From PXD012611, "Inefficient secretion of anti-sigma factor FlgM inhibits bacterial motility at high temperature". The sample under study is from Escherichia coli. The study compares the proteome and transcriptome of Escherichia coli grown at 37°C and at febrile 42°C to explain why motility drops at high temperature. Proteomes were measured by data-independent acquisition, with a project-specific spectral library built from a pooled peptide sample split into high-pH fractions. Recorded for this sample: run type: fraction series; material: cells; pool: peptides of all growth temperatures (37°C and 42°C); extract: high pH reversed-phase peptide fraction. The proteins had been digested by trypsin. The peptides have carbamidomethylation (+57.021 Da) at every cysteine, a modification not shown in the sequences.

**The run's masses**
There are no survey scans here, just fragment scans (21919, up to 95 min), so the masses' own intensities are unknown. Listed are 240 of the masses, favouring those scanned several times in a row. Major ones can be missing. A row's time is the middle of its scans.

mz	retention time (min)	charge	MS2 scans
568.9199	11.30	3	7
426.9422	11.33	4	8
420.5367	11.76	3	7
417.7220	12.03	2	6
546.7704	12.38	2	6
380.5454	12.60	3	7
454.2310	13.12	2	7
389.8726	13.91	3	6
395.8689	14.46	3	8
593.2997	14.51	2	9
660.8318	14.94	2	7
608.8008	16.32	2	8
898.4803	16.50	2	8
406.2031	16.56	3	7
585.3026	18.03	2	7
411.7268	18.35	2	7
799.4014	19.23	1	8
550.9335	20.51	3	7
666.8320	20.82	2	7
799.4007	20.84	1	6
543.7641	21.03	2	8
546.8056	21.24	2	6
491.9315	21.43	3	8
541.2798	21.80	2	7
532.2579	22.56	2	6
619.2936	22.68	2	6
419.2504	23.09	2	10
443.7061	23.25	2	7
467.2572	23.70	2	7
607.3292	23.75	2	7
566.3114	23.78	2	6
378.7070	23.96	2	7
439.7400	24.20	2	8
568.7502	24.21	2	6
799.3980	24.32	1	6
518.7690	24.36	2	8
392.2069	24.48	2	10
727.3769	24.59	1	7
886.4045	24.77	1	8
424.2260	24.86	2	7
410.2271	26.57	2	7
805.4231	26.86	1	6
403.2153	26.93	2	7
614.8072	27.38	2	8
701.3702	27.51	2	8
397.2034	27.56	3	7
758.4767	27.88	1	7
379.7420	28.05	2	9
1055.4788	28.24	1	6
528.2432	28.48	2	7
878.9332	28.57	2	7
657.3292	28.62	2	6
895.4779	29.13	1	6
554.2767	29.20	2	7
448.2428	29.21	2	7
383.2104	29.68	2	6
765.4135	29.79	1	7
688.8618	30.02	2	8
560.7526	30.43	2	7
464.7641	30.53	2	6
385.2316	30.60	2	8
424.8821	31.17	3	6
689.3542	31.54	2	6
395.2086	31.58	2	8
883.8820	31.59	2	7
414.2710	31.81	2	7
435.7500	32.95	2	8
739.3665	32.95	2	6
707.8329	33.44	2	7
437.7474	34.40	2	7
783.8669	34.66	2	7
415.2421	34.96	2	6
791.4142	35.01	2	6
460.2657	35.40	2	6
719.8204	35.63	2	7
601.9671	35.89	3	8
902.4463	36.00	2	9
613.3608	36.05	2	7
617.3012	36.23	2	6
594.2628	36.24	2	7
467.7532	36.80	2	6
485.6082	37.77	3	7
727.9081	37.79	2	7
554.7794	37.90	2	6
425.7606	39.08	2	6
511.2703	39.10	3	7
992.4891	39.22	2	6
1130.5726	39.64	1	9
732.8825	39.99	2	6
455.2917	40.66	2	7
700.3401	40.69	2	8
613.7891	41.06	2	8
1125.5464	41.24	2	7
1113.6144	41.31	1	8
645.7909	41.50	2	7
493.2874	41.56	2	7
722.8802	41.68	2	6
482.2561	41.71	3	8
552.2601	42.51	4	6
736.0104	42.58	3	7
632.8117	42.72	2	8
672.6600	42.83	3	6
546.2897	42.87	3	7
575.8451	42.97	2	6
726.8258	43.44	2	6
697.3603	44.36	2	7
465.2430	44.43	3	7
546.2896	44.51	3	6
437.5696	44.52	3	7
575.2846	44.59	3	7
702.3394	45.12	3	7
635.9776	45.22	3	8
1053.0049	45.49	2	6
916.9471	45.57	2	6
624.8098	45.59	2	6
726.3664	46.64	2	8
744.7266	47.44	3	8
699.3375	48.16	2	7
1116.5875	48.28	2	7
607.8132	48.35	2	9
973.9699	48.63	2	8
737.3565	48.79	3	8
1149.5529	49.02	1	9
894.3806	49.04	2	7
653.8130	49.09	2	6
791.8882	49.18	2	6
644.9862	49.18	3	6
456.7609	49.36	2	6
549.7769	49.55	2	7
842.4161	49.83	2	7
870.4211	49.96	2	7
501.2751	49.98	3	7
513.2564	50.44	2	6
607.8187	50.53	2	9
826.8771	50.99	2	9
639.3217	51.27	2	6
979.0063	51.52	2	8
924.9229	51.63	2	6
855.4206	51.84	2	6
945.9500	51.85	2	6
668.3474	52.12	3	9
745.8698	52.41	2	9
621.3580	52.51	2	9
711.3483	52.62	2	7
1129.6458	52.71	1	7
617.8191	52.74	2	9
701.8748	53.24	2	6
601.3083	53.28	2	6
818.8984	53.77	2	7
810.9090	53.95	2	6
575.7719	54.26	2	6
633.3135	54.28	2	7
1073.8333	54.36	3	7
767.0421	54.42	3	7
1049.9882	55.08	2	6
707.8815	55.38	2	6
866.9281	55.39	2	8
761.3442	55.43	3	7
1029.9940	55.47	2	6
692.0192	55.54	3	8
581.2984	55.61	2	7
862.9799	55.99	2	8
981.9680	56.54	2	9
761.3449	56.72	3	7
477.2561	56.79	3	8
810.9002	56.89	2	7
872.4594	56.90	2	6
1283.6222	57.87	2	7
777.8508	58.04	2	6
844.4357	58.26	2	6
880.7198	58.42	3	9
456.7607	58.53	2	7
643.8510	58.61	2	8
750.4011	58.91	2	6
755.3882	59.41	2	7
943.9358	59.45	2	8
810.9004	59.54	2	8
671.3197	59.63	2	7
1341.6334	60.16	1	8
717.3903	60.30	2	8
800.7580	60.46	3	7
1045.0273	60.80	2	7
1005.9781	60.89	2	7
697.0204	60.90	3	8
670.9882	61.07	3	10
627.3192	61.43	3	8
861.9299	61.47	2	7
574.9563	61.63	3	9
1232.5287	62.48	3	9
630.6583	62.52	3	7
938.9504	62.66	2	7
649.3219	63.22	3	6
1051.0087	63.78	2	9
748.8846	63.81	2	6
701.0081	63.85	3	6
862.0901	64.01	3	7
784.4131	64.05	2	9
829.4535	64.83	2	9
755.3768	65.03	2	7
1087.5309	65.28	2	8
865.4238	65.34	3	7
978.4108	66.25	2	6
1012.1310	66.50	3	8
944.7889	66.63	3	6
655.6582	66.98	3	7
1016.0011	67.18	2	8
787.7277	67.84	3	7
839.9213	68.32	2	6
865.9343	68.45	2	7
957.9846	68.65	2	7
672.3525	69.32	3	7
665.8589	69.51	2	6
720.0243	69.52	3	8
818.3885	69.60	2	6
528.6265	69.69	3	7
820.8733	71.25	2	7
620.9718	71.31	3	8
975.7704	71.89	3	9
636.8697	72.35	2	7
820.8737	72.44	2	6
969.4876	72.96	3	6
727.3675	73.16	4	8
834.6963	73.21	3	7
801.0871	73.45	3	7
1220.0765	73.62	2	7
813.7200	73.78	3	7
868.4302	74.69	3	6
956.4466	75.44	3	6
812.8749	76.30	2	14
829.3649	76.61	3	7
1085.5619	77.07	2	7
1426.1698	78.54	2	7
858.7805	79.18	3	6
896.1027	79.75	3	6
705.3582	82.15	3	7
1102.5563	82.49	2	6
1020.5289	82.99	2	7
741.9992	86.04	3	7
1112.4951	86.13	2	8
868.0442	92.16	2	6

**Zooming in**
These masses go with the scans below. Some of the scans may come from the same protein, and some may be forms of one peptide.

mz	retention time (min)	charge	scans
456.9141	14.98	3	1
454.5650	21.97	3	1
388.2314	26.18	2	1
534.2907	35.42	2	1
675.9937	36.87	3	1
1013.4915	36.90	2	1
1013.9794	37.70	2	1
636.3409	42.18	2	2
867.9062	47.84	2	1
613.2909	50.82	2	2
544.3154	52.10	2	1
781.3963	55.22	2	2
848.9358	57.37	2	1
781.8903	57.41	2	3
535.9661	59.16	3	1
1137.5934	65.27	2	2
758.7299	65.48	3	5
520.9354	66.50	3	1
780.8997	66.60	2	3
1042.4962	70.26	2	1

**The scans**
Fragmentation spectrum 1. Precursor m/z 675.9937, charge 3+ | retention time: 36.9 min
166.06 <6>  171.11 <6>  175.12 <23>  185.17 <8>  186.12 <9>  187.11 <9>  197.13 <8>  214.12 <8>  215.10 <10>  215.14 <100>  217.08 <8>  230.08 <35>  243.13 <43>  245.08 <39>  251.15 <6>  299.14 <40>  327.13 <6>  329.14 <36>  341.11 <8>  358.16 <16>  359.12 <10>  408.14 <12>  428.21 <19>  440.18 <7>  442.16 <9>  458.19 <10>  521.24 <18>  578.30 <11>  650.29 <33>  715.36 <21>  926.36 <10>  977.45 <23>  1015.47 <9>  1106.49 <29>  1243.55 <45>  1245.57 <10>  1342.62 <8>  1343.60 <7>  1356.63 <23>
Fragment ions:
y1 +R	175.12
y5	650.29
y8 +NNV	977.45
y9 +E	1106.49
y10 +H	1243.55
y11 +I	1356.63
b2 +IE	243.13
b3 +D	358.16
a2	215.14
int NV-CO	186.12
int NV	214.12
int ED-CO	217.08
int DN	230.08
int ED	245.08
int IH	251.15
int DNV	329.14
int EDN-H2O	341.11
int EDN	359.12
int DNVV	428.21
int EDNV	458.19
Call: IEDNVVIHENNVENMTR
How sure: 99%
Protein: Xaa-Pro dipeptidase (pepQ, Q8X8I1)
Further peaks fit a co-eluting peptide: YYDELPTEGNEHGQAFR (3+, m/z 675.97): b2 327.13, b3 442.16, y5 578.30, y6 715.36, y9 1015.47, y12 1342.62

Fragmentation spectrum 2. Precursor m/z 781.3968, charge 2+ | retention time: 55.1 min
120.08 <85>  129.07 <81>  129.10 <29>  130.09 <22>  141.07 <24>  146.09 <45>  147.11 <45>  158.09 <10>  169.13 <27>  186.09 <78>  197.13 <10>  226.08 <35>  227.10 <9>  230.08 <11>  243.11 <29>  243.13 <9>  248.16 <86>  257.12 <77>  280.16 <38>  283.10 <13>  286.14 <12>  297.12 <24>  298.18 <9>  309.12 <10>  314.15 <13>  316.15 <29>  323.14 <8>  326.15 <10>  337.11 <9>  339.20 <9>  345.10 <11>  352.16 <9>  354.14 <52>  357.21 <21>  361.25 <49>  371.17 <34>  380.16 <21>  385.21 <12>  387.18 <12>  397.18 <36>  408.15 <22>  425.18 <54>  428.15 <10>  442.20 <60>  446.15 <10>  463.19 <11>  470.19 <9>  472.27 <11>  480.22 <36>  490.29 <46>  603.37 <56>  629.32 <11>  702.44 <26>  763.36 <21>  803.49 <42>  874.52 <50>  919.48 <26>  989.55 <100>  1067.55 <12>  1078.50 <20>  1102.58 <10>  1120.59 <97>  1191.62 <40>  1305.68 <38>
Fragment ions:
y1 +K	147.11
y2 +T	248.16
y3 +I	361.25
y4 +E	490.29
y5 +L	603.37
y6 +V	702.44
y7 +T	803.49
y8 +A	874.52
y9 +D	989.55
y10 +M	1120.59
y11 +A	1191.62
y12 +N	1305.68
b2 +AG	129.07
b3 +Q	257.12
b4 +N	371.17
b5 +A	442.20
y1-H2O	129.10
y1-NH3	130.09
y4-H2O	472.27
y10-H2O	1102.58
b4-NH3	354.14
b5-NH3	425.18
int GQ-CO	158.09
int GQ	186.09
int QN	243.11
int LE	243.13
int QNA	314.15
int DATV	387.18
Call: AGQNAMDATVLEITK
How sure: 99%
Protein: RNA chaperone ProQ (proQ, Q8XCM4)

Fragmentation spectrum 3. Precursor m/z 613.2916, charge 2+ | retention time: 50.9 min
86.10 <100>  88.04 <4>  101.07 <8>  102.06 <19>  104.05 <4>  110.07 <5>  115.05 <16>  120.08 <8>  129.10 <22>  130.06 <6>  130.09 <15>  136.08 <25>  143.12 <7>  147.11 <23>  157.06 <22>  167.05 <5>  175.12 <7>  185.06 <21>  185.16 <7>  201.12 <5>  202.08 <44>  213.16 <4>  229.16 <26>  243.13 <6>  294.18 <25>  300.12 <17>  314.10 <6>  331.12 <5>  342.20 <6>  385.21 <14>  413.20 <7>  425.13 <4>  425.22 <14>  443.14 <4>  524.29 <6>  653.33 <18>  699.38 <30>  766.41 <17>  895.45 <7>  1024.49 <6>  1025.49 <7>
Fragment ions:
y1 +K	147.11
y2 +F	294.18
y3 +M	425.22
y4 +V	524.29
y5 +E	653.33
y6 +I	766.41
y7 +E	895.45
y8 +E	1024.49
b2 +SN	202.08
b3 +E	331.12
y1-H2O	129.10
y1-NH3	130.09
b2-NH3	185.06
b3-NH3	314.10
b4-NH3	443.14
int EI	243.13
int IEV	342.20
imm(L/I)	86.10
imm(E)	102.06
imm(M)	104.05
imm(F)	120.08
y8 isotope	1025.49
Call: SNEEIEVMFK
How sure: 99%
Protein: HTH-type transcriptional regulator CysB (cysB, P0A9F5)

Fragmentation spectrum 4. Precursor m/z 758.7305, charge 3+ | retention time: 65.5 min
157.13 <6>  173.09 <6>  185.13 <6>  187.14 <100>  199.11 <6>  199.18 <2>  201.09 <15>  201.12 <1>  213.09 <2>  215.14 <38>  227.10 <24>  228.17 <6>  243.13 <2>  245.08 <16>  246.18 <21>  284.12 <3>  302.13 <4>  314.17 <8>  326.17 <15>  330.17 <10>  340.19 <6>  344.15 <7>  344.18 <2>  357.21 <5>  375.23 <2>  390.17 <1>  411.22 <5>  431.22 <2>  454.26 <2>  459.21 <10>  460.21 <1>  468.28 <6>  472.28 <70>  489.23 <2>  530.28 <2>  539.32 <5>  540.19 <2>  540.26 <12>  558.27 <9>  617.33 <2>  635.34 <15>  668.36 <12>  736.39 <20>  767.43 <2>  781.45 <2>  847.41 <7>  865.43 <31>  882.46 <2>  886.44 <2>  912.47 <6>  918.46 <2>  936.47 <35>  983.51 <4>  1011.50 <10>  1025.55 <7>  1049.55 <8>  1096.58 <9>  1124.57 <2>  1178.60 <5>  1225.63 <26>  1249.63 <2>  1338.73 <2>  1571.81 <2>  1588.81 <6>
Fragment ions:
y2 +VK	246.18
y3 +E	375.23
y4 +P	472.28
y5 +Y	635.34
y6 +T	736.39
y7 +E	865.43
y8 +A	936.47
y9 +L	1049.55
y10 +E	1178.60
y11 +A	1249.63
y14 +PEI	1588.81
b2 +TL	215.14
b3 +D	330.17
b4 +E	459.21
b5 +V	558.27
b8 +KPE	912.47
b9 +I	1025.55
b10 +A	1096.58
b11 +E	1225.63
y2-H2O	228.17
y3-H2O	357.21
y4-H2O	454.26
y5-H2O	617.33
y7-H2O	847.41
y8-H2O	918.46
b5-H2O	540.26
b6-H2O	668.36
a2	187.14
a5	530.28
int IA-CO	157.13
int AE-CO	173.09
int IA	185.13
int PE-CO	199.11
int AE	201.09
int PE	227.10
int EI	243.13
int DE	245.08
int AET-H2O	284.12
int AET	302.13
int EIA	314.17
int PEV	326.17
int PEI	340.19
int DEV	344.15
int YPE	390.17
int PEIA	411.22
int KPEI	468.28
int YPEV	489.23
Call: TLDEVKPEIAELAETYPEVK
How sure: 99%
Protein: Acyl-[acyl-carrier-protein]--UDP-N-acetylglucosamine O-acyltransferase (lpxA, Q8X8X8)

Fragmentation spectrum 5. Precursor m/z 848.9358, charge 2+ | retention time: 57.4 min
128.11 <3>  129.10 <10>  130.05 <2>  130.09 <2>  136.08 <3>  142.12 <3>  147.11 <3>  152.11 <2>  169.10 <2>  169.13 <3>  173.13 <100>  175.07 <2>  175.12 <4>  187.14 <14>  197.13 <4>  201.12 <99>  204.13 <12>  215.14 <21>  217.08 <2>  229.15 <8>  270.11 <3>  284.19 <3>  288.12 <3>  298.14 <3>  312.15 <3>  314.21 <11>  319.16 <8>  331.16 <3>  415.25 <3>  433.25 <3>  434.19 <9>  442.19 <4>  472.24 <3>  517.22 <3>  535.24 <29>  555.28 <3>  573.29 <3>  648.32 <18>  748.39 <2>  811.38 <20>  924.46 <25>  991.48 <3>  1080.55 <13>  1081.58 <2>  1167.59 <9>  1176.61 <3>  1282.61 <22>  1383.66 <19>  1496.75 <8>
Fragment ions:
y1 +K	147.11
y2 +G	204.13
y3 +D	319.16
y4 +D	434.19
y5 +T	535.24
y6 +I	648.32
y7 +Y	811.38
y8 +L	924.46
y10 +GV	1080.55
y11 +S	1167.59
y12 +N(deam)	1282.61
y13 +T	1383.66
y14 +L	1496.75
b2 +TV	201.12
b3 +L	314.21
b4 +T	415.25
y1-H2O	129.10
y1-NH3	130.09
y5-H2O	517.22
a2	173.13
int LT-CO	187.14
int LT-H2O	197.13
int LT	215.14
int TN(deam)	217.08
int GVLY	433.25
imm(Y)	136.08
Call: TVLTN(deam)SGVLYITDDGK
How sure: 99%
Protein: Thiol:disulfide interchange protein DsbC (dsbC, P0AEG7)

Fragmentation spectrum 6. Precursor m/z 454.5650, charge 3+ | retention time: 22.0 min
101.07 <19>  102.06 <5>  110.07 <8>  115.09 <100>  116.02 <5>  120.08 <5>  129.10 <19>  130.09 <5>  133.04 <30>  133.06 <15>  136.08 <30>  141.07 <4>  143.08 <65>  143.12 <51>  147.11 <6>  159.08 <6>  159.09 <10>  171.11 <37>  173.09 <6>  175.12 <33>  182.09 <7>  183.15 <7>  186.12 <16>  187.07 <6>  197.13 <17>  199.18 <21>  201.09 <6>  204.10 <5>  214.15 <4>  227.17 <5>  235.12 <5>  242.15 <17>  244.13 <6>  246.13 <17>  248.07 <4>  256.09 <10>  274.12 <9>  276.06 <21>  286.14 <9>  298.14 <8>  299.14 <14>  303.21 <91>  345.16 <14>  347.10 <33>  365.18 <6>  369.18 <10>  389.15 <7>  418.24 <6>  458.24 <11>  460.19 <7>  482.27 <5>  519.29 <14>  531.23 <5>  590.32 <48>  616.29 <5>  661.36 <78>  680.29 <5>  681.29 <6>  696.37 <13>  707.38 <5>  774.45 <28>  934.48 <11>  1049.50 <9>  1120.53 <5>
Fragment ions:
y1 +R	175.12
y2 +K	303.21
y3 +D	418.24
y4 +T	519.29
y5 +A	590.32
y6 +A	661.36
y7 +L	774.45
y8 +C	934.48
y9 +D	1049.50
y10 +A	1120.53
b2 +AA	143.08
b3 +V	242.15
a2	115.09
a3	214.15
int AV-CO	143.12
int AD-CO	159.08
int AV	171.11
int AT	173.09
int AD	187.07
int DK	244.13
int CL-CO	246.13
int DC-CO	248.07
int CL	274.12
int DC	276.06
int VAD	286.14
int ADC	347.10
int DCL	389.15
int ADCL	460.19
imm(C(cam))	133.04
Call: AAVADCLAATDKR
How sure: 99%
Protein: UDP-N-acetyl-D-mannosamine dehydrogenase (wecC, P67066)

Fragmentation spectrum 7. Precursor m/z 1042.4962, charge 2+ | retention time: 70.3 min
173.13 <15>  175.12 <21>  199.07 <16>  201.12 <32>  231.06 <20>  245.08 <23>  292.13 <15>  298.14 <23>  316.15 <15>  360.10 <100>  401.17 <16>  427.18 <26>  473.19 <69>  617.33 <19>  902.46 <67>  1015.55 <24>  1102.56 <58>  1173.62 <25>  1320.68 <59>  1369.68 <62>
Fragment ions:
y5	617.33
y8 +GEV	902.46
y9 +I	1015.55
y11 +AS	1173.62
y12 +F	1320.68
b2 +DN(deam)	231.06
b3 +E	360.10
b4 +I	473.19
int SI-CO	173.13
int SI	201.12
int N(deam)E	245.08
int YQ	292.13
Call: DN(deam)EIYQFASIGEVNQDLK
How sure: 95%
Protein: Acyl-[acyl-carrier-protein]--UDP-N-acetylglucosamine O-acyltransferase (lpxA, Q8X8X8)

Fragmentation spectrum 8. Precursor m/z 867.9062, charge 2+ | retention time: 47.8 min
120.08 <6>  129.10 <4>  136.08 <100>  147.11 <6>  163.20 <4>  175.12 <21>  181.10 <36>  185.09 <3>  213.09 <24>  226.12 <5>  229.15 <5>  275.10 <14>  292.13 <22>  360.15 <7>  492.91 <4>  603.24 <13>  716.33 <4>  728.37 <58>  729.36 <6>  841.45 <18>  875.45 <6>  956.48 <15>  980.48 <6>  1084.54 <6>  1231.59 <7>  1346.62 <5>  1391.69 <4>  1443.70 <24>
Fragment ions:
y1 +R	175.12
y7	728.37
y8 +L	841.45
y9 +D	956.48
y10 +Q	1084.54
y12 +DF	1346.62
y13 +P	1443.70
b2 +YQ	292.13
b2-NH3	275.10
int PD-CO	185.09
int PD	213.09
int QP	226.12
int PDF	360.15
int PDFQD	603.24
imm(F)	120.08
imm(Y)	136.08
Call: YQPDFQDLPAQAADR
How sure: 99%
Protein: Altronate dehydratase (uxaA, P42604)

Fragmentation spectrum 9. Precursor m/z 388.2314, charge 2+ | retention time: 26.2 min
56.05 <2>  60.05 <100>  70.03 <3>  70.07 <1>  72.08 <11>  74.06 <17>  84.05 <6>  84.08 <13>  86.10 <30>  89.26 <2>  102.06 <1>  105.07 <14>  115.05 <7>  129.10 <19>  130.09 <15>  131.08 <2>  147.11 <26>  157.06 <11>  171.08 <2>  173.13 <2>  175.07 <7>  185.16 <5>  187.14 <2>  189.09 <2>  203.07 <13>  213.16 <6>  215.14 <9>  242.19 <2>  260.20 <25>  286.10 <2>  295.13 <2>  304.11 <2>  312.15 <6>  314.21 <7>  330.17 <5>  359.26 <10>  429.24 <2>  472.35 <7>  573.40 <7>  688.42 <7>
Fragment ions:
y1 +K	147.11
y2 +L	260.20
y3 +V	359.26
y4 +I	472.35
y5 +T	573.40
y6 +N(deam)	688.42
b2 +SN(deam)	203.07
b3 +T	304.11
y1-H2O	129.10
y1-NH3	130.09
y2-H2O	242.19
b3-H2O	286.10
a1	60.05
a2	175.07
int IV-CO	185.16
int TI-CO	187.14
int IV	213.16
int TI	215.14
int N(deam)TI-H2O	312.15
int TIV	314.21
int N(deam)TI	330.17
int N(deam)TIV	429.24
imm(V)	72.08
imm(T)	74.06
imm(K-NH3)	84.08
imm(L/I)	86.10
Call: SN(deam)TIVLK
How sure: 99%
Protein: Large ribosomal subunit protein uL23 (rplW, P0ADZ2)

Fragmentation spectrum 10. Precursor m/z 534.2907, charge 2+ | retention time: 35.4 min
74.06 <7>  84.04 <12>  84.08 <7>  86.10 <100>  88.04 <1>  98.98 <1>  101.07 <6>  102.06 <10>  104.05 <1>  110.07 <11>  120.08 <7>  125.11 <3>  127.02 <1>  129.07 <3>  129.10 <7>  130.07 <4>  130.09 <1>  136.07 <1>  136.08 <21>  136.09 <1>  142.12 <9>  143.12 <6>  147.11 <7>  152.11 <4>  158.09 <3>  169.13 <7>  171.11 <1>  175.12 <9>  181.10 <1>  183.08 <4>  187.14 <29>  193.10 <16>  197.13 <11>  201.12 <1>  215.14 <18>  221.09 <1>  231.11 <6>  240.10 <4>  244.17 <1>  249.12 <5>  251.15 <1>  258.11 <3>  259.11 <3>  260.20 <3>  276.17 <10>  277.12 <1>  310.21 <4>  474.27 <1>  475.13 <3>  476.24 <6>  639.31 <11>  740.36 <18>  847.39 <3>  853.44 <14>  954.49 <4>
Fragment ions:
y1 +R	175.12
y2 +T	276.17
y4 +AE	476.24
y5 +Y	639.31
y6 +T	740.36
y7 +L	853.44
y8 +T	954.49
b2 +LT	215.14
y1-NH3	158.09
b2-H2O	197.13
b3-H2O	310.21
a2	187.14
imm(T)	74.06
imm(E-H2O)	84.04
imm(L/I)	86.10
imm(E)	102.06
imm(Y)	136.08
Call: LTLTYAETR
How sure: 99%
Protein: DNA helicase II (uvrD, P03018)

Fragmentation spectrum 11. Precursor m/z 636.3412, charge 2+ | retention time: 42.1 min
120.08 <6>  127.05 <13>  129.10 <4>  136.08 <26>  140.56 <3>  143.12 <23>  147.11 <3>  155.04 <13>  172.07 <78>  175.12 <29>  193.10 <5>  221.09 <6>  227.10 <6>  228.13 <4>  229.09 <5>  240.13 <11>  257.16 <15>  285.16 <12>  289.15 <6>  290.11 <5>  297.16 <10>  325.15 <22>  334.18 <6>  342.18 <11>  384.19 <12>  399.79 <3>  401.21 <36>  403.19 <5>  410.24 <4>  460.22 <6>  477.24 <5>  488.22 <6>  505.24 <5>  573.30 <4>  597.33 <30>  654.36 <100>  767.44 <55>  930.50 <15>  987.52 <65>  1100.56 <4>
Fragment ions:
y1 +R	175.12
y3 +PE	401.21
y5 +PV	597.33
y6 +G	654.36
y7 +I	767.44
y8 +Y	930.50
y9 +G	987.52
b2 +GN	172.07
b3 +I	285.16
b4 +G	342.18
b5 +Y	505.24
y3-NH3	384.19
b2-NH3	155.04
b4-NH3	325.15
b5-NH3	488.22
a3	257.16
a5	477.24
int GY-CO	193.10
int GY	221.09
int PE	227.10
int NI	228.13
int IGY	334.18
imm(Y)	136.08
Call: GNIGYIGPVPER
How sure: 99%
Protein: Xaa-Pro dipeptidase (pepQ, Q8X8I1)

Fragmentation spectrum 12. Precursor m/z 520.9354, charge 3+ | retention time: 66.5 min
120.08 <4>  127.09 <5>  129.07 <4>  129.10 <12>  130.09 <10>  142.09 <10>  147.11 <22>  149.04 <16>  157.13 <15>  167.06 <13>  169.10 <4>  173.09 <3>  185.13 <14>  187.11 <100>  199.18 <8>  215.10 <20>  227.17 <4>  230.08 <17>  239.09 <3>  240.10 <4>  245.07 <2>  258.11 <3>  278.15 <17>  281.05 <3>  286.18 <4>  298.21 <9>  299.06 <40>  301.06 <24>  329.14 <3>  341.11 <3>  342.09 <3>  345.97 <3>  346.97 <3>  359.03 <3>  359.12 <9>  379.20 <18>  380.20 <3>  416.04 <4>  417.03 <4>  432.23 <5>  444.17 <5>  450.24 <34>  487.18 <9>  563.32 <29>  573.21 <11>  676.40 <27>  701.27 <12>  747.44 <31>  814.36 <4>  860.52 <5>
Fragment ions:
y1 +K	147.11
y2 +M	278.15
y3 +T	379.20
y4 +A	450.24
y5 +I	563.32
y6 +L	676.40
y7 +A	747.44
y8 +L	860.52
b2 +DV	215.10
b3 +N	329.14
b4 +D	444.17
b5 +E	573.21
b6 +Q	701.27
b7 +L	814.36
y1-H2O	129.10
y1-NH3	130.09
y4-H2O	432.23
a2	187.11
int LA-CO	157.13
int AT	173.09
int LA	185.13
int LI-CO	199.18
int LI	227.17
int ND	230.08
int EQ-H2O	240.10
int DE	245.07
int EQ	258.11
int IAT	286.18
int LAL	298.21
int NDE-H2O	341.11
int NDE	359.12
int NDEQ	487.18
Call: DVNDEQLALIATMK
How sure: 99%
Protein: Xaa-Pro dipeptidase (pepQ, Q8X8I1)

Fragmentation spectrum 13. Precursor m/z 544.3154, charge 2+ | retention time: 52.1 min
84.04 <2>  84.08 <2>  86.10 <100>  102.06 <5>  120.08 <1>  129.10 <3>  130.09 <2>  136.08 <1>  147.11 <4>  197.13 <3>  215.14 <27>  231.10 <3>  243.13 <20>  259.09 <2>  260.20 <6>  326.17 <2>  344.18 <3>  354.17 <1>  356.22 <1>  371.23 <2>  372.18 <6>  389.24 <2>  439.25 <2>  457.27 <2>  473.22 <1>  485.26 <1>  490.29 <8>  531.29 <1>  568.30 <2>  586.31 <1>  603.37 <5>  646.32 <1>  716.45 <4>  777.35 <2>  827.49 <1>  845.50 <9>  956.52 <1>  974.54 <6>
Fragment ions:
y1 +K	147.11
y2 +L	260.20
y3 +E	389.24
y4 +T	490.29
y5 +I	603.37
y6 +L	716.45
y7 +E	845.50
y8 +E	974.54
b2 +IE	243.13
b3 +E	372.18
b4 +L	485.26
y1-H2O	129.10
y1-NH3	130.09
y3-H2O	371.23
y7-H2O	827.49
y8-H2O	956.52
b3-H2O	354.17
a2	215.14
a3	344.18
a4	457.27
int TE	231.10
int EE	259.09
int ELI	356.22
imm(E-H2O)	84.04
imm(K-NH3)	84.08
imm(L/I)	86.10
imm(E)	102.06
Call: IEELITELK
How sure: 99%
Protein: Phosphate import ATP-binding protein PstB (pstB, P0AAH2)

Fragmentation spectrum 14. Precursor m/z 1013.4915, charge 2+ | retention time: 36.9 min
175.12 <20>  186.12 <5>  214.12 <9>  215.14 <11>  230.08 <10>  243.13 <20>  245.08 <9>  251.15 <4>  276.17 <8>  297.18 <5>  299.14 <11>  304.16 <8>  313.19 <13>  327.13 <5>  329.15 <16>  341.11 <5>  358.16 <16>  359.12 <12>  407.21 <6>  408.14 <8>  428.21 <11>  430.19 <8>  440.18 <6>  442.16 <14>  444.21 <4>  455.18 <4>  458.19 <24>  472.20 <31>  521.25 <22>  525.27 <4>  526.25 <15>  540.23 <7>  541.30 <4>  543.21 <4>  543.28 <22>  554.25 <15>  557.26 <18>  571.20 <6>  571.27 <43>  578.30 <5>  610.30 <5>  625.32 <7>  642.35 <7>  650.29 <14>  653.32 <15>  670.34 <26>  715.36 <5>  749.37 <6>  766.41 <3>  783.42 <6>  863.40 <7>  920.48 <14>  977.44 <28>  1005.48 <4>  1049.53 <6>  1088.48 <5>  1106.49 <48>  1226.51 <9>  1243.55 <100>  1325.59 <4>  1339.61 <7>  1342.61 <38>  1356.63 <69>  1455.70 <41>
Same neutral mass as scan 1, at another charge and at about the same time. Shared peaks include scan 1's b2, b3, y1, y5, y8, y9, y10 and y11.
Fragment ions:
y1 +R	175.12
y2 +T	276.17
y3 +M	407.21
y4 +N	521.25
y5 +E	650.29
y6 +V	749.37
y7 +N	863.40
y8 +N	977.44
y9 +E	1106.49
y10 +H	1243.55
y11 +I	1356.63
y12 +V	1455.70
b2 +IE	243.13
b3 +D	358.16
b4 +N	472.20
b5 +V	571.27
b6 +V	670.34
b7 +I	783.42
b8 +H	920.48
b9 +E	1049.53
b9^2+	525.27
y9-H2O	1088.48
y11-NH3	1339.61
b4-NH3	455.18
b5-NH3	554.25
b6-NH3	653.32
a2	215.14
a4	444.21
a5	543.28
a6	642.35
int NV-CO	186.12
int NV	214.12
int DN	230.08
int ED	245.08
int IH	251.15
int NVV	313.19
int DNV	329.15
int EDN-H2O	341.11
int EDN	359.12
int DNVV	428.21
int EDNV	458.19
Call: IEDNVVIHENNVENMTR
How sure: 90%
Protein: Xaa-Pro dipeptidase (pepQ, Q8X8I1)
Further peaks fit a co-eluting peptide: YYDELPTEGNEHGQAFR (2+, m/z 1013.45): b2 327.13, b3 442.16, b4 571.20, y5 578.30, y6 715.36, y12 1342.61

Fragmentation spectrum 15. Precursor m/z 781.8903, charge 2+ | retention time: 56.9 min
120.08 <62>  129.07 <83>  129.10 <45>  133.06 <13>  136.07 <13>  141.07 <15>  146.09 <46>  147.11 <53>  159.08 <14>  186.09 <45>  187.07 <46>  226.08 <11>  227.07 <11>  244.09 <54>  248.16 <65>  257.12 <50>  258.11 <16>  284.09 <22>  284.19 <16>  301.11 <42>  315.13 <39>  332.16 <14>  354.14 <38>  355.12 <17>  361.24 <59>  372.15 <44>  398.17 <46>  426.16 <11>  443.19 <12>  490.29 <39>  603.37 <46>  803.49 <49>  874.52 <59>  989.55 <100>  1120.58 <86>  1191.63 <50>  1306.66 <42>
Compared with scan 2, the neutral mass is about 0.99 Da heavier. The peaks in common include scan 2's y3, y4, y5, y7, y8, y9, y10 and y11. Shifted by that mass: that scan's b4 to 372.15, b5 to 443.19, y12 to 1306.66.
Fragment ions:
y1 +K	147.11
y2 +T	248.16
y3 +I	361.24
y4 +E	490.29
y5 +L	603.37
y7 +TV	803.49
y8 +A	874.52
y9 +D	989.55
y10 +M	1120.58
y11 +A	1191.63
y12 +N(deam)	1306.66
b2 +AG	129.07
b3 +Q	257.12
b4 +N(deam)	372.15
b5 +A	443.19
y1-H2O	129.10
b4-H2O	354.14
b4-NH3	355.12
b5-NH3	426.16
int N(deam)A-CO	159.08
int GQ	186.09
int N(deam)A	187.07
int QN(deam)	244.09
int GQN(deam)	301.11
int QN(deam)A	315.13
Call: AGQN(deam)AMDATVLEITK
How sure: 95%
Protein: RNA chaperone ProQ (proQ, Q8XCM4)

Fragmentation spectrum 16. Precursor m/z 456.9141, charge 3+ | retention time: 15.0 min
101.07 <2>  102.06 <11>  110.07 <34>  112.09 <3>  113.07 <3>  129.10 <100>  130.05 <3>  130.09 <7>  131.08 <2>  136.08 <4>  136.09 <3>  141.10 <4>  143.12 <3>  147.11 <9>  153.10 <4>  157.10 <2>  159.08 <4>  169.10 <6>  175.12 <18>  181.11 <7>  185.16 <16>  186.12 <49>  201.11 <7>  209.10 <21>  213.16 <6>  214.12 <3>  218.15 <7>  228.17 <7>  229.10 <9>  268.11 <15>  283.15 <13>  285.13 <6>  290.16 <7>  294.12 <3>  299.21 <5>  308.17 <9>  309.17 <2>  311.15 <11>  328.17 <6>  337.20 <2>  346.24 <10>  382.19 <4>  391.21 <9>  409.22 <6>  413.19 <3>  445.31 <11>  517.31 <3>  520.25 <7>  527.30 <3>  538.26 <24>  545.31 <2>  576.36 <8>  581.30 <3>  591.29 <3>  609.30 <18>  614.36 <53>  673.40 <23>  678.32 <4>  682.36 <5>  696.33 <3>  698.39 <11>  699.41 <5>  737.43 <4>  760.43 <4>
Fragment ions:
y1 +K	147.11
y2 +A	218.15
y3 +K	346.24
y4 +V	445.31
y5 +M	576.36
y6 +P	673.40
y6^2+	337.20
y7 +S	760.43
b2 +HA	209.10
b3 +V	308.17
b4 +T	409.22
b5 +E	538.26
b6 +A	609.30
b7 +S	696.33
y1-H2O	129.10
y1-NH3	130.09
b3-H2O	290.16
b4-H2O	391.21
b5-H2O	520.25
b6-H2O	591.29
b7-H2O	678.32
a2	181.11
a6	581.30
int VKA	299.21
int PMV	328.17
int PMVKA	527.30
imm(E)	102.06
imm(H)	110.07
Call: HAVTEASPMVKAK
How sure: 99%
Protein: Small ribosomal subunit protein bS6 (rpsF, P0A4D1)

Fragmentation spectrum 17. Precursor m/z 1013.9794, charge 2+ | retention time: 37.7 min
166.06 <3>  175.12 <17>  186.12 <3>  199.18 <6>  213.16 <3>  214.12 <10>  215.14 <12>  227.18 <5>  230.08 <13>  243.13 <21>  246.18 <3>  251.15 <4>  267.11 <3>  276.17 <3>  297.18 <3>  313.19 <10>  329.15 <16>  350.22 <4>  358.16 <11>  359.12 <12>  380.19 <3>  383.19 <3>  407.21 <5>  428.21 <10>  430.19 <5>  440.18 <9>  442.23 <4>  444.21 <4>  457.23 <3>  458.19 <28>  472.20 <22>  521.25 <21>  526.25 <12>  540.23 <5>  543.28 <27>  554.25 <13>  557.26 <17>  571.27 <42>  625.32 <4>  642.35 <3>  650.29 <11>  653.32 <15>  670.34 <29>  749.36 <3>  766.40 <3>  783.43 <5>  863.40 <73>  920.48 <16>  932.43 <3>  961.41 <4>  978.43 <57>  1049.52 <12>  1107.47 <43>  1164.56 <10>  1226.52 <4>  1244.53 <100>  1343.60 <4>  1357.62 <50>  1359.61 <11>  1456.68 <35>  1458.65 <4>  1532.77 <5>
Compared with scan 14, this peptide measures about 0.98 Da heavier. The peaks in common include scan 14's b9, y1, y2, y3, y4, y5, y6 and y7. Shifted by that mass: scan 14's y8 to 978.43, y9 to 1107.47, y10 to 1244.53, y11 to 1357.62, y12 to 1456.68.
Fragment ions:
y1 +R	175.12
y2 +T	276.17
y3 +M	407.21
y4 +N	521.25
y5 +E	650.29
y6 +V	749.36
y7 +N	863.40
y8 +N(deam)	978.43
y9 +E	1107.47
y9^2+	554.25
y10 +H	1244.53
y11 +I	1357.62
y12 +V	1456.68
b2 +IE	243.13
b3 +D	358.16
b4 +N	472.20
b5 +V	571.27
b6 +V	670.34
b7 +I	783.43
b8 +H	920.48
b9 +E	1049.52
b10 +N(deam)	1164.56
y8-NH3	961.41
y10-H2O	1226.52
b6-NH3	653.32
b7-NH3	766.40
a2	215.14
a4	444.21
a5	543.28
int NV-CO	186.12
int VI	213.16
int NV	214.12
int DN	230.08
int IH	251.15
int HE	267.11
int NVV	313.19
int DNV	329.15
int VIH	350.22
int EDN	359.12
int IHE	380.19
int DNVV	428.21
int EDNV	458.19
Call: IEDNVVIHEN(deam)NVENMTR
How sure: 99%
Protein: Xaa-Pro dipeptidase (pepQ, Q8X8I1)

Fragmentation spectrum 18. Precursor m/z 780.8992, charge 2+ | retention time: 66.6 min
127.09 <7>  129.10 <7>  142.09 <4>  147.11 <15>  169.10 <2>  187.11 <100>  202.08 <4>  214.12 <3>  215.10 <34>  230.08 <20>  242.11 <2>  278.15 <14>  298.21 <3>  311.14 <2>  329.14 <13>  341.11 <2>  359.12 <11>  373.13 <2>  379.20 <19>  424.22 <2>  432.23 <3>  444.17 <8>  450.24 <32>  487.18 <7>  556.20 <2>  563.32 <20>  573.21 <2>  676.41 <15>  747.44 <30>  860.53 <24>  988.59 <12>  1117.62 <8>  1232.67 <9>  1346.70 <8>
Same neutral mass as scan 12, at another charge and at about the same time. Shared peaks include that scan's y1, y2, y3, y4, y5, y6, y7 and y8.
Fragment ions:
y1 +K	147.11
y2 +M	278.15
y3 +T	379.20
y4 +A	450.24
y5 +I	563.32
y6 +L	676.41
y7 +A	747.44
y8 +L	860.53
y9 +Q	988.59
y10 +E	1117.62
y11 +D	1232.67
y12 +N	1346.70
b2 +DV	215.10
b3 +N	329.14
b4 +D	444.17
b5 +E	573.21
y1-H2O	129.10
y4-H2O	432.23
b3-H2O	311.14
a2	187.11
int ND-CO	202.08
int VN	214.12
int ND	230.08
int LAL	298.21
int NDE-H2O	341.11
int NDE	359.12
int DEQ	373.13
int NDEQ	487.18
Call: DVNDEQLALIATMK
How sure: 99%
Protein: Xaa-Pro dipeptidase (pepQ, Q8X8I1)

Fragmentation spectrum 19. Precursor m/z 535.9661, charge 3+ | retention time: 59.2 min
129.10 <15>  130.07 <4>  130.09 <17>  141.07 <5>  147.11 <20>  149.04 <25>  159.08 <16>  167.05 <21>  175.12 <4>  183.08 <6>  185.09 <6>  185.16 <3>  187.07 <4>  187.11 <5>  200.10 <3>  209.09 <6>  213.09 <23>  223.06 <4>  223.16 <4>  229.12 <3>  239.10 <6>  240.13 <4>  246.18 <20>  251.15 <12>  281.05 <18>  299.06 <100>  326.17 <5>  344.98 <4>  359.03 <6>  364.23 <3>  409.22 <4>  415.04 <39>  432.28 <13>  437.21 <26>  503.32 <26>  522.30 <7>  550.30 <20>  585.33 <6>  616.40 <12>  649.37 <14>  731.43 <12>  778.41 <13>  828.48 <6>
Fragment ions:
y1 +K	147.11
y2 +V	246.18
y4 +SV	432.28
y5 +A	503.32
y6 +L	616.40
y7 +D	731.43
y8 +P	828.48
b2 +GE	187.07
b4 +IH	437.21
b5 +I	550.30
b6 +V	649.37
b7 +E	778.41
y1-H2O	129.10
y1-NH3	130.09
a2	159.08
a4	409.22
a5	522.30
int VEP	326.17
Call: GEIHIVEPDLASVVK
How sure: 99%
Protein: UDP-N-acetyl-D-mannosamine dehydrogenase (wecC, P67066)

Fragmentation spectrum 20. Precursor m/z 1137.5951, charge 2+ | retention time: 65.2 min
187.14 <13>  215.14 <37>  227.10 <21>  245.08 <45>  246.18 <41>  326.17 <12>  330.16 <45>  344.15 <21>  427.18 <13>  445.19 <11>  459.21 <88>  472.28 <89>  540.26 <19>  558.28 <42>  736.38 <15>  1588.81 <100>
Same neutral mass as scan 4, at another charge and at about the same time. Shared peaks include scan 4's b2, b3, b4, b5, y2, y4, y6 and y14.
Fragment ions:
y2 +VK	246.18
y4 +PE	472.28
y6 +TY	736.38
y14	1588.81
b2 +TL	215.14
b3 +D	330.16
b4 +E	459.21
b5 +V	558.28
b5-H2O	540.26
a2	187.14
int PE	227.10
int DE	245.08
int PEV	326.17
int DEV	344.15
Call: TLDEVKPEIAELAETYPEVK
How sure: 90%
Protein: Acyl-[acyl-carrier-protein]--UDP-N-acetylglucosamine O-acyltransferase (lpxA, Q8X8X8)

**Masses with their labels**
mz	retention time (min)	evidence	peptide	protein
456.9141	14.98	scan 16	HAVTEASPMVKAK	rpsF
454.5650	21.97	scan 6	AAVADCLAATDKR	wecC
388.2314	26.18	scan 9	SN(deam)TIVLK	rplW
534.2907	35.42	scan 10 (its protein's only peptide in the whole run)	LTLTYAETR	uvrD (rests on one peptide)
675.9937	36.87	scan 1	IEDNVVIHENNVENMTR	pepQ
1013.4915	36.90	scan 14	IEDNVVIHENNVENMTR	pepQ
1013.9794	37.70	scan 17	IEDNVVIHEN(deam)NVENMTR	pepQ
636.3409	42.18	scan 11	GNIGYIGPVPER	pepQ
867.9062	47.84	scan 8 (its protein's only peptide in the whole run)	YQPDFQDLPAQAADR	uxaA (rests on one peptide)
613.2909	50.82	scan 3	SNEEIEVMFK	cysB
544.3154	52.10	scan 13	IEELITELK	pstB
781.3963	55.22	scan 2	AGQNAMDATVLEITK	proQ
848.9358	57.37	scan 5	TVLTN(deam)SGVLYITDDGK	dsbC
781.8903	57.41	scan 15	AGQN(deam)AMDATVLEITK	proQ
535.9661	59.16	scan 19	GEIHIVEPDLASVVK	wecC
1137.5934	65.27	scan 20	TLDEVKPEIAELAETYPEVK	lpxA
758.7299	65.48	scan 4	TLDEVKPEIAELAETYPEVK	lpxA
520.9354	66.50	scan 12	DVNDEQLALIATMK	pepQ
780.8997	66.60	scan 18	DVNDEQLALIATMK	pepQ
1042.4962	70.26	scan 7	DN(deam)EIYQFASIGEVNQDLK	lpxA

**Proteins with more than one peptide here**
- Scans 1, 11, 12, 14, 17 and 18: 3 peptides of Xaa-Pro dipeptidase (pepQ, Q8X8I1). These scans cover residues 124-135, 276-289 and 422-438 of its 443 residues.
- Scans 4, 7 and 20: 2 peptides of Acyl-[acyl-carrier-protein]--UDP-N-acetylglucosamine O-acyltransferase (lpxA, Q8X8X8). These scans cover residues 59-76 and 228-247 of its 262 residues.
- Scans 6 and 19: 2 peptides of UDP-N-acetyl-D-mannosamine dehydrogenase (wecC, P67066). These scans cover residues 45-59 and 305-317 of its 420 residues.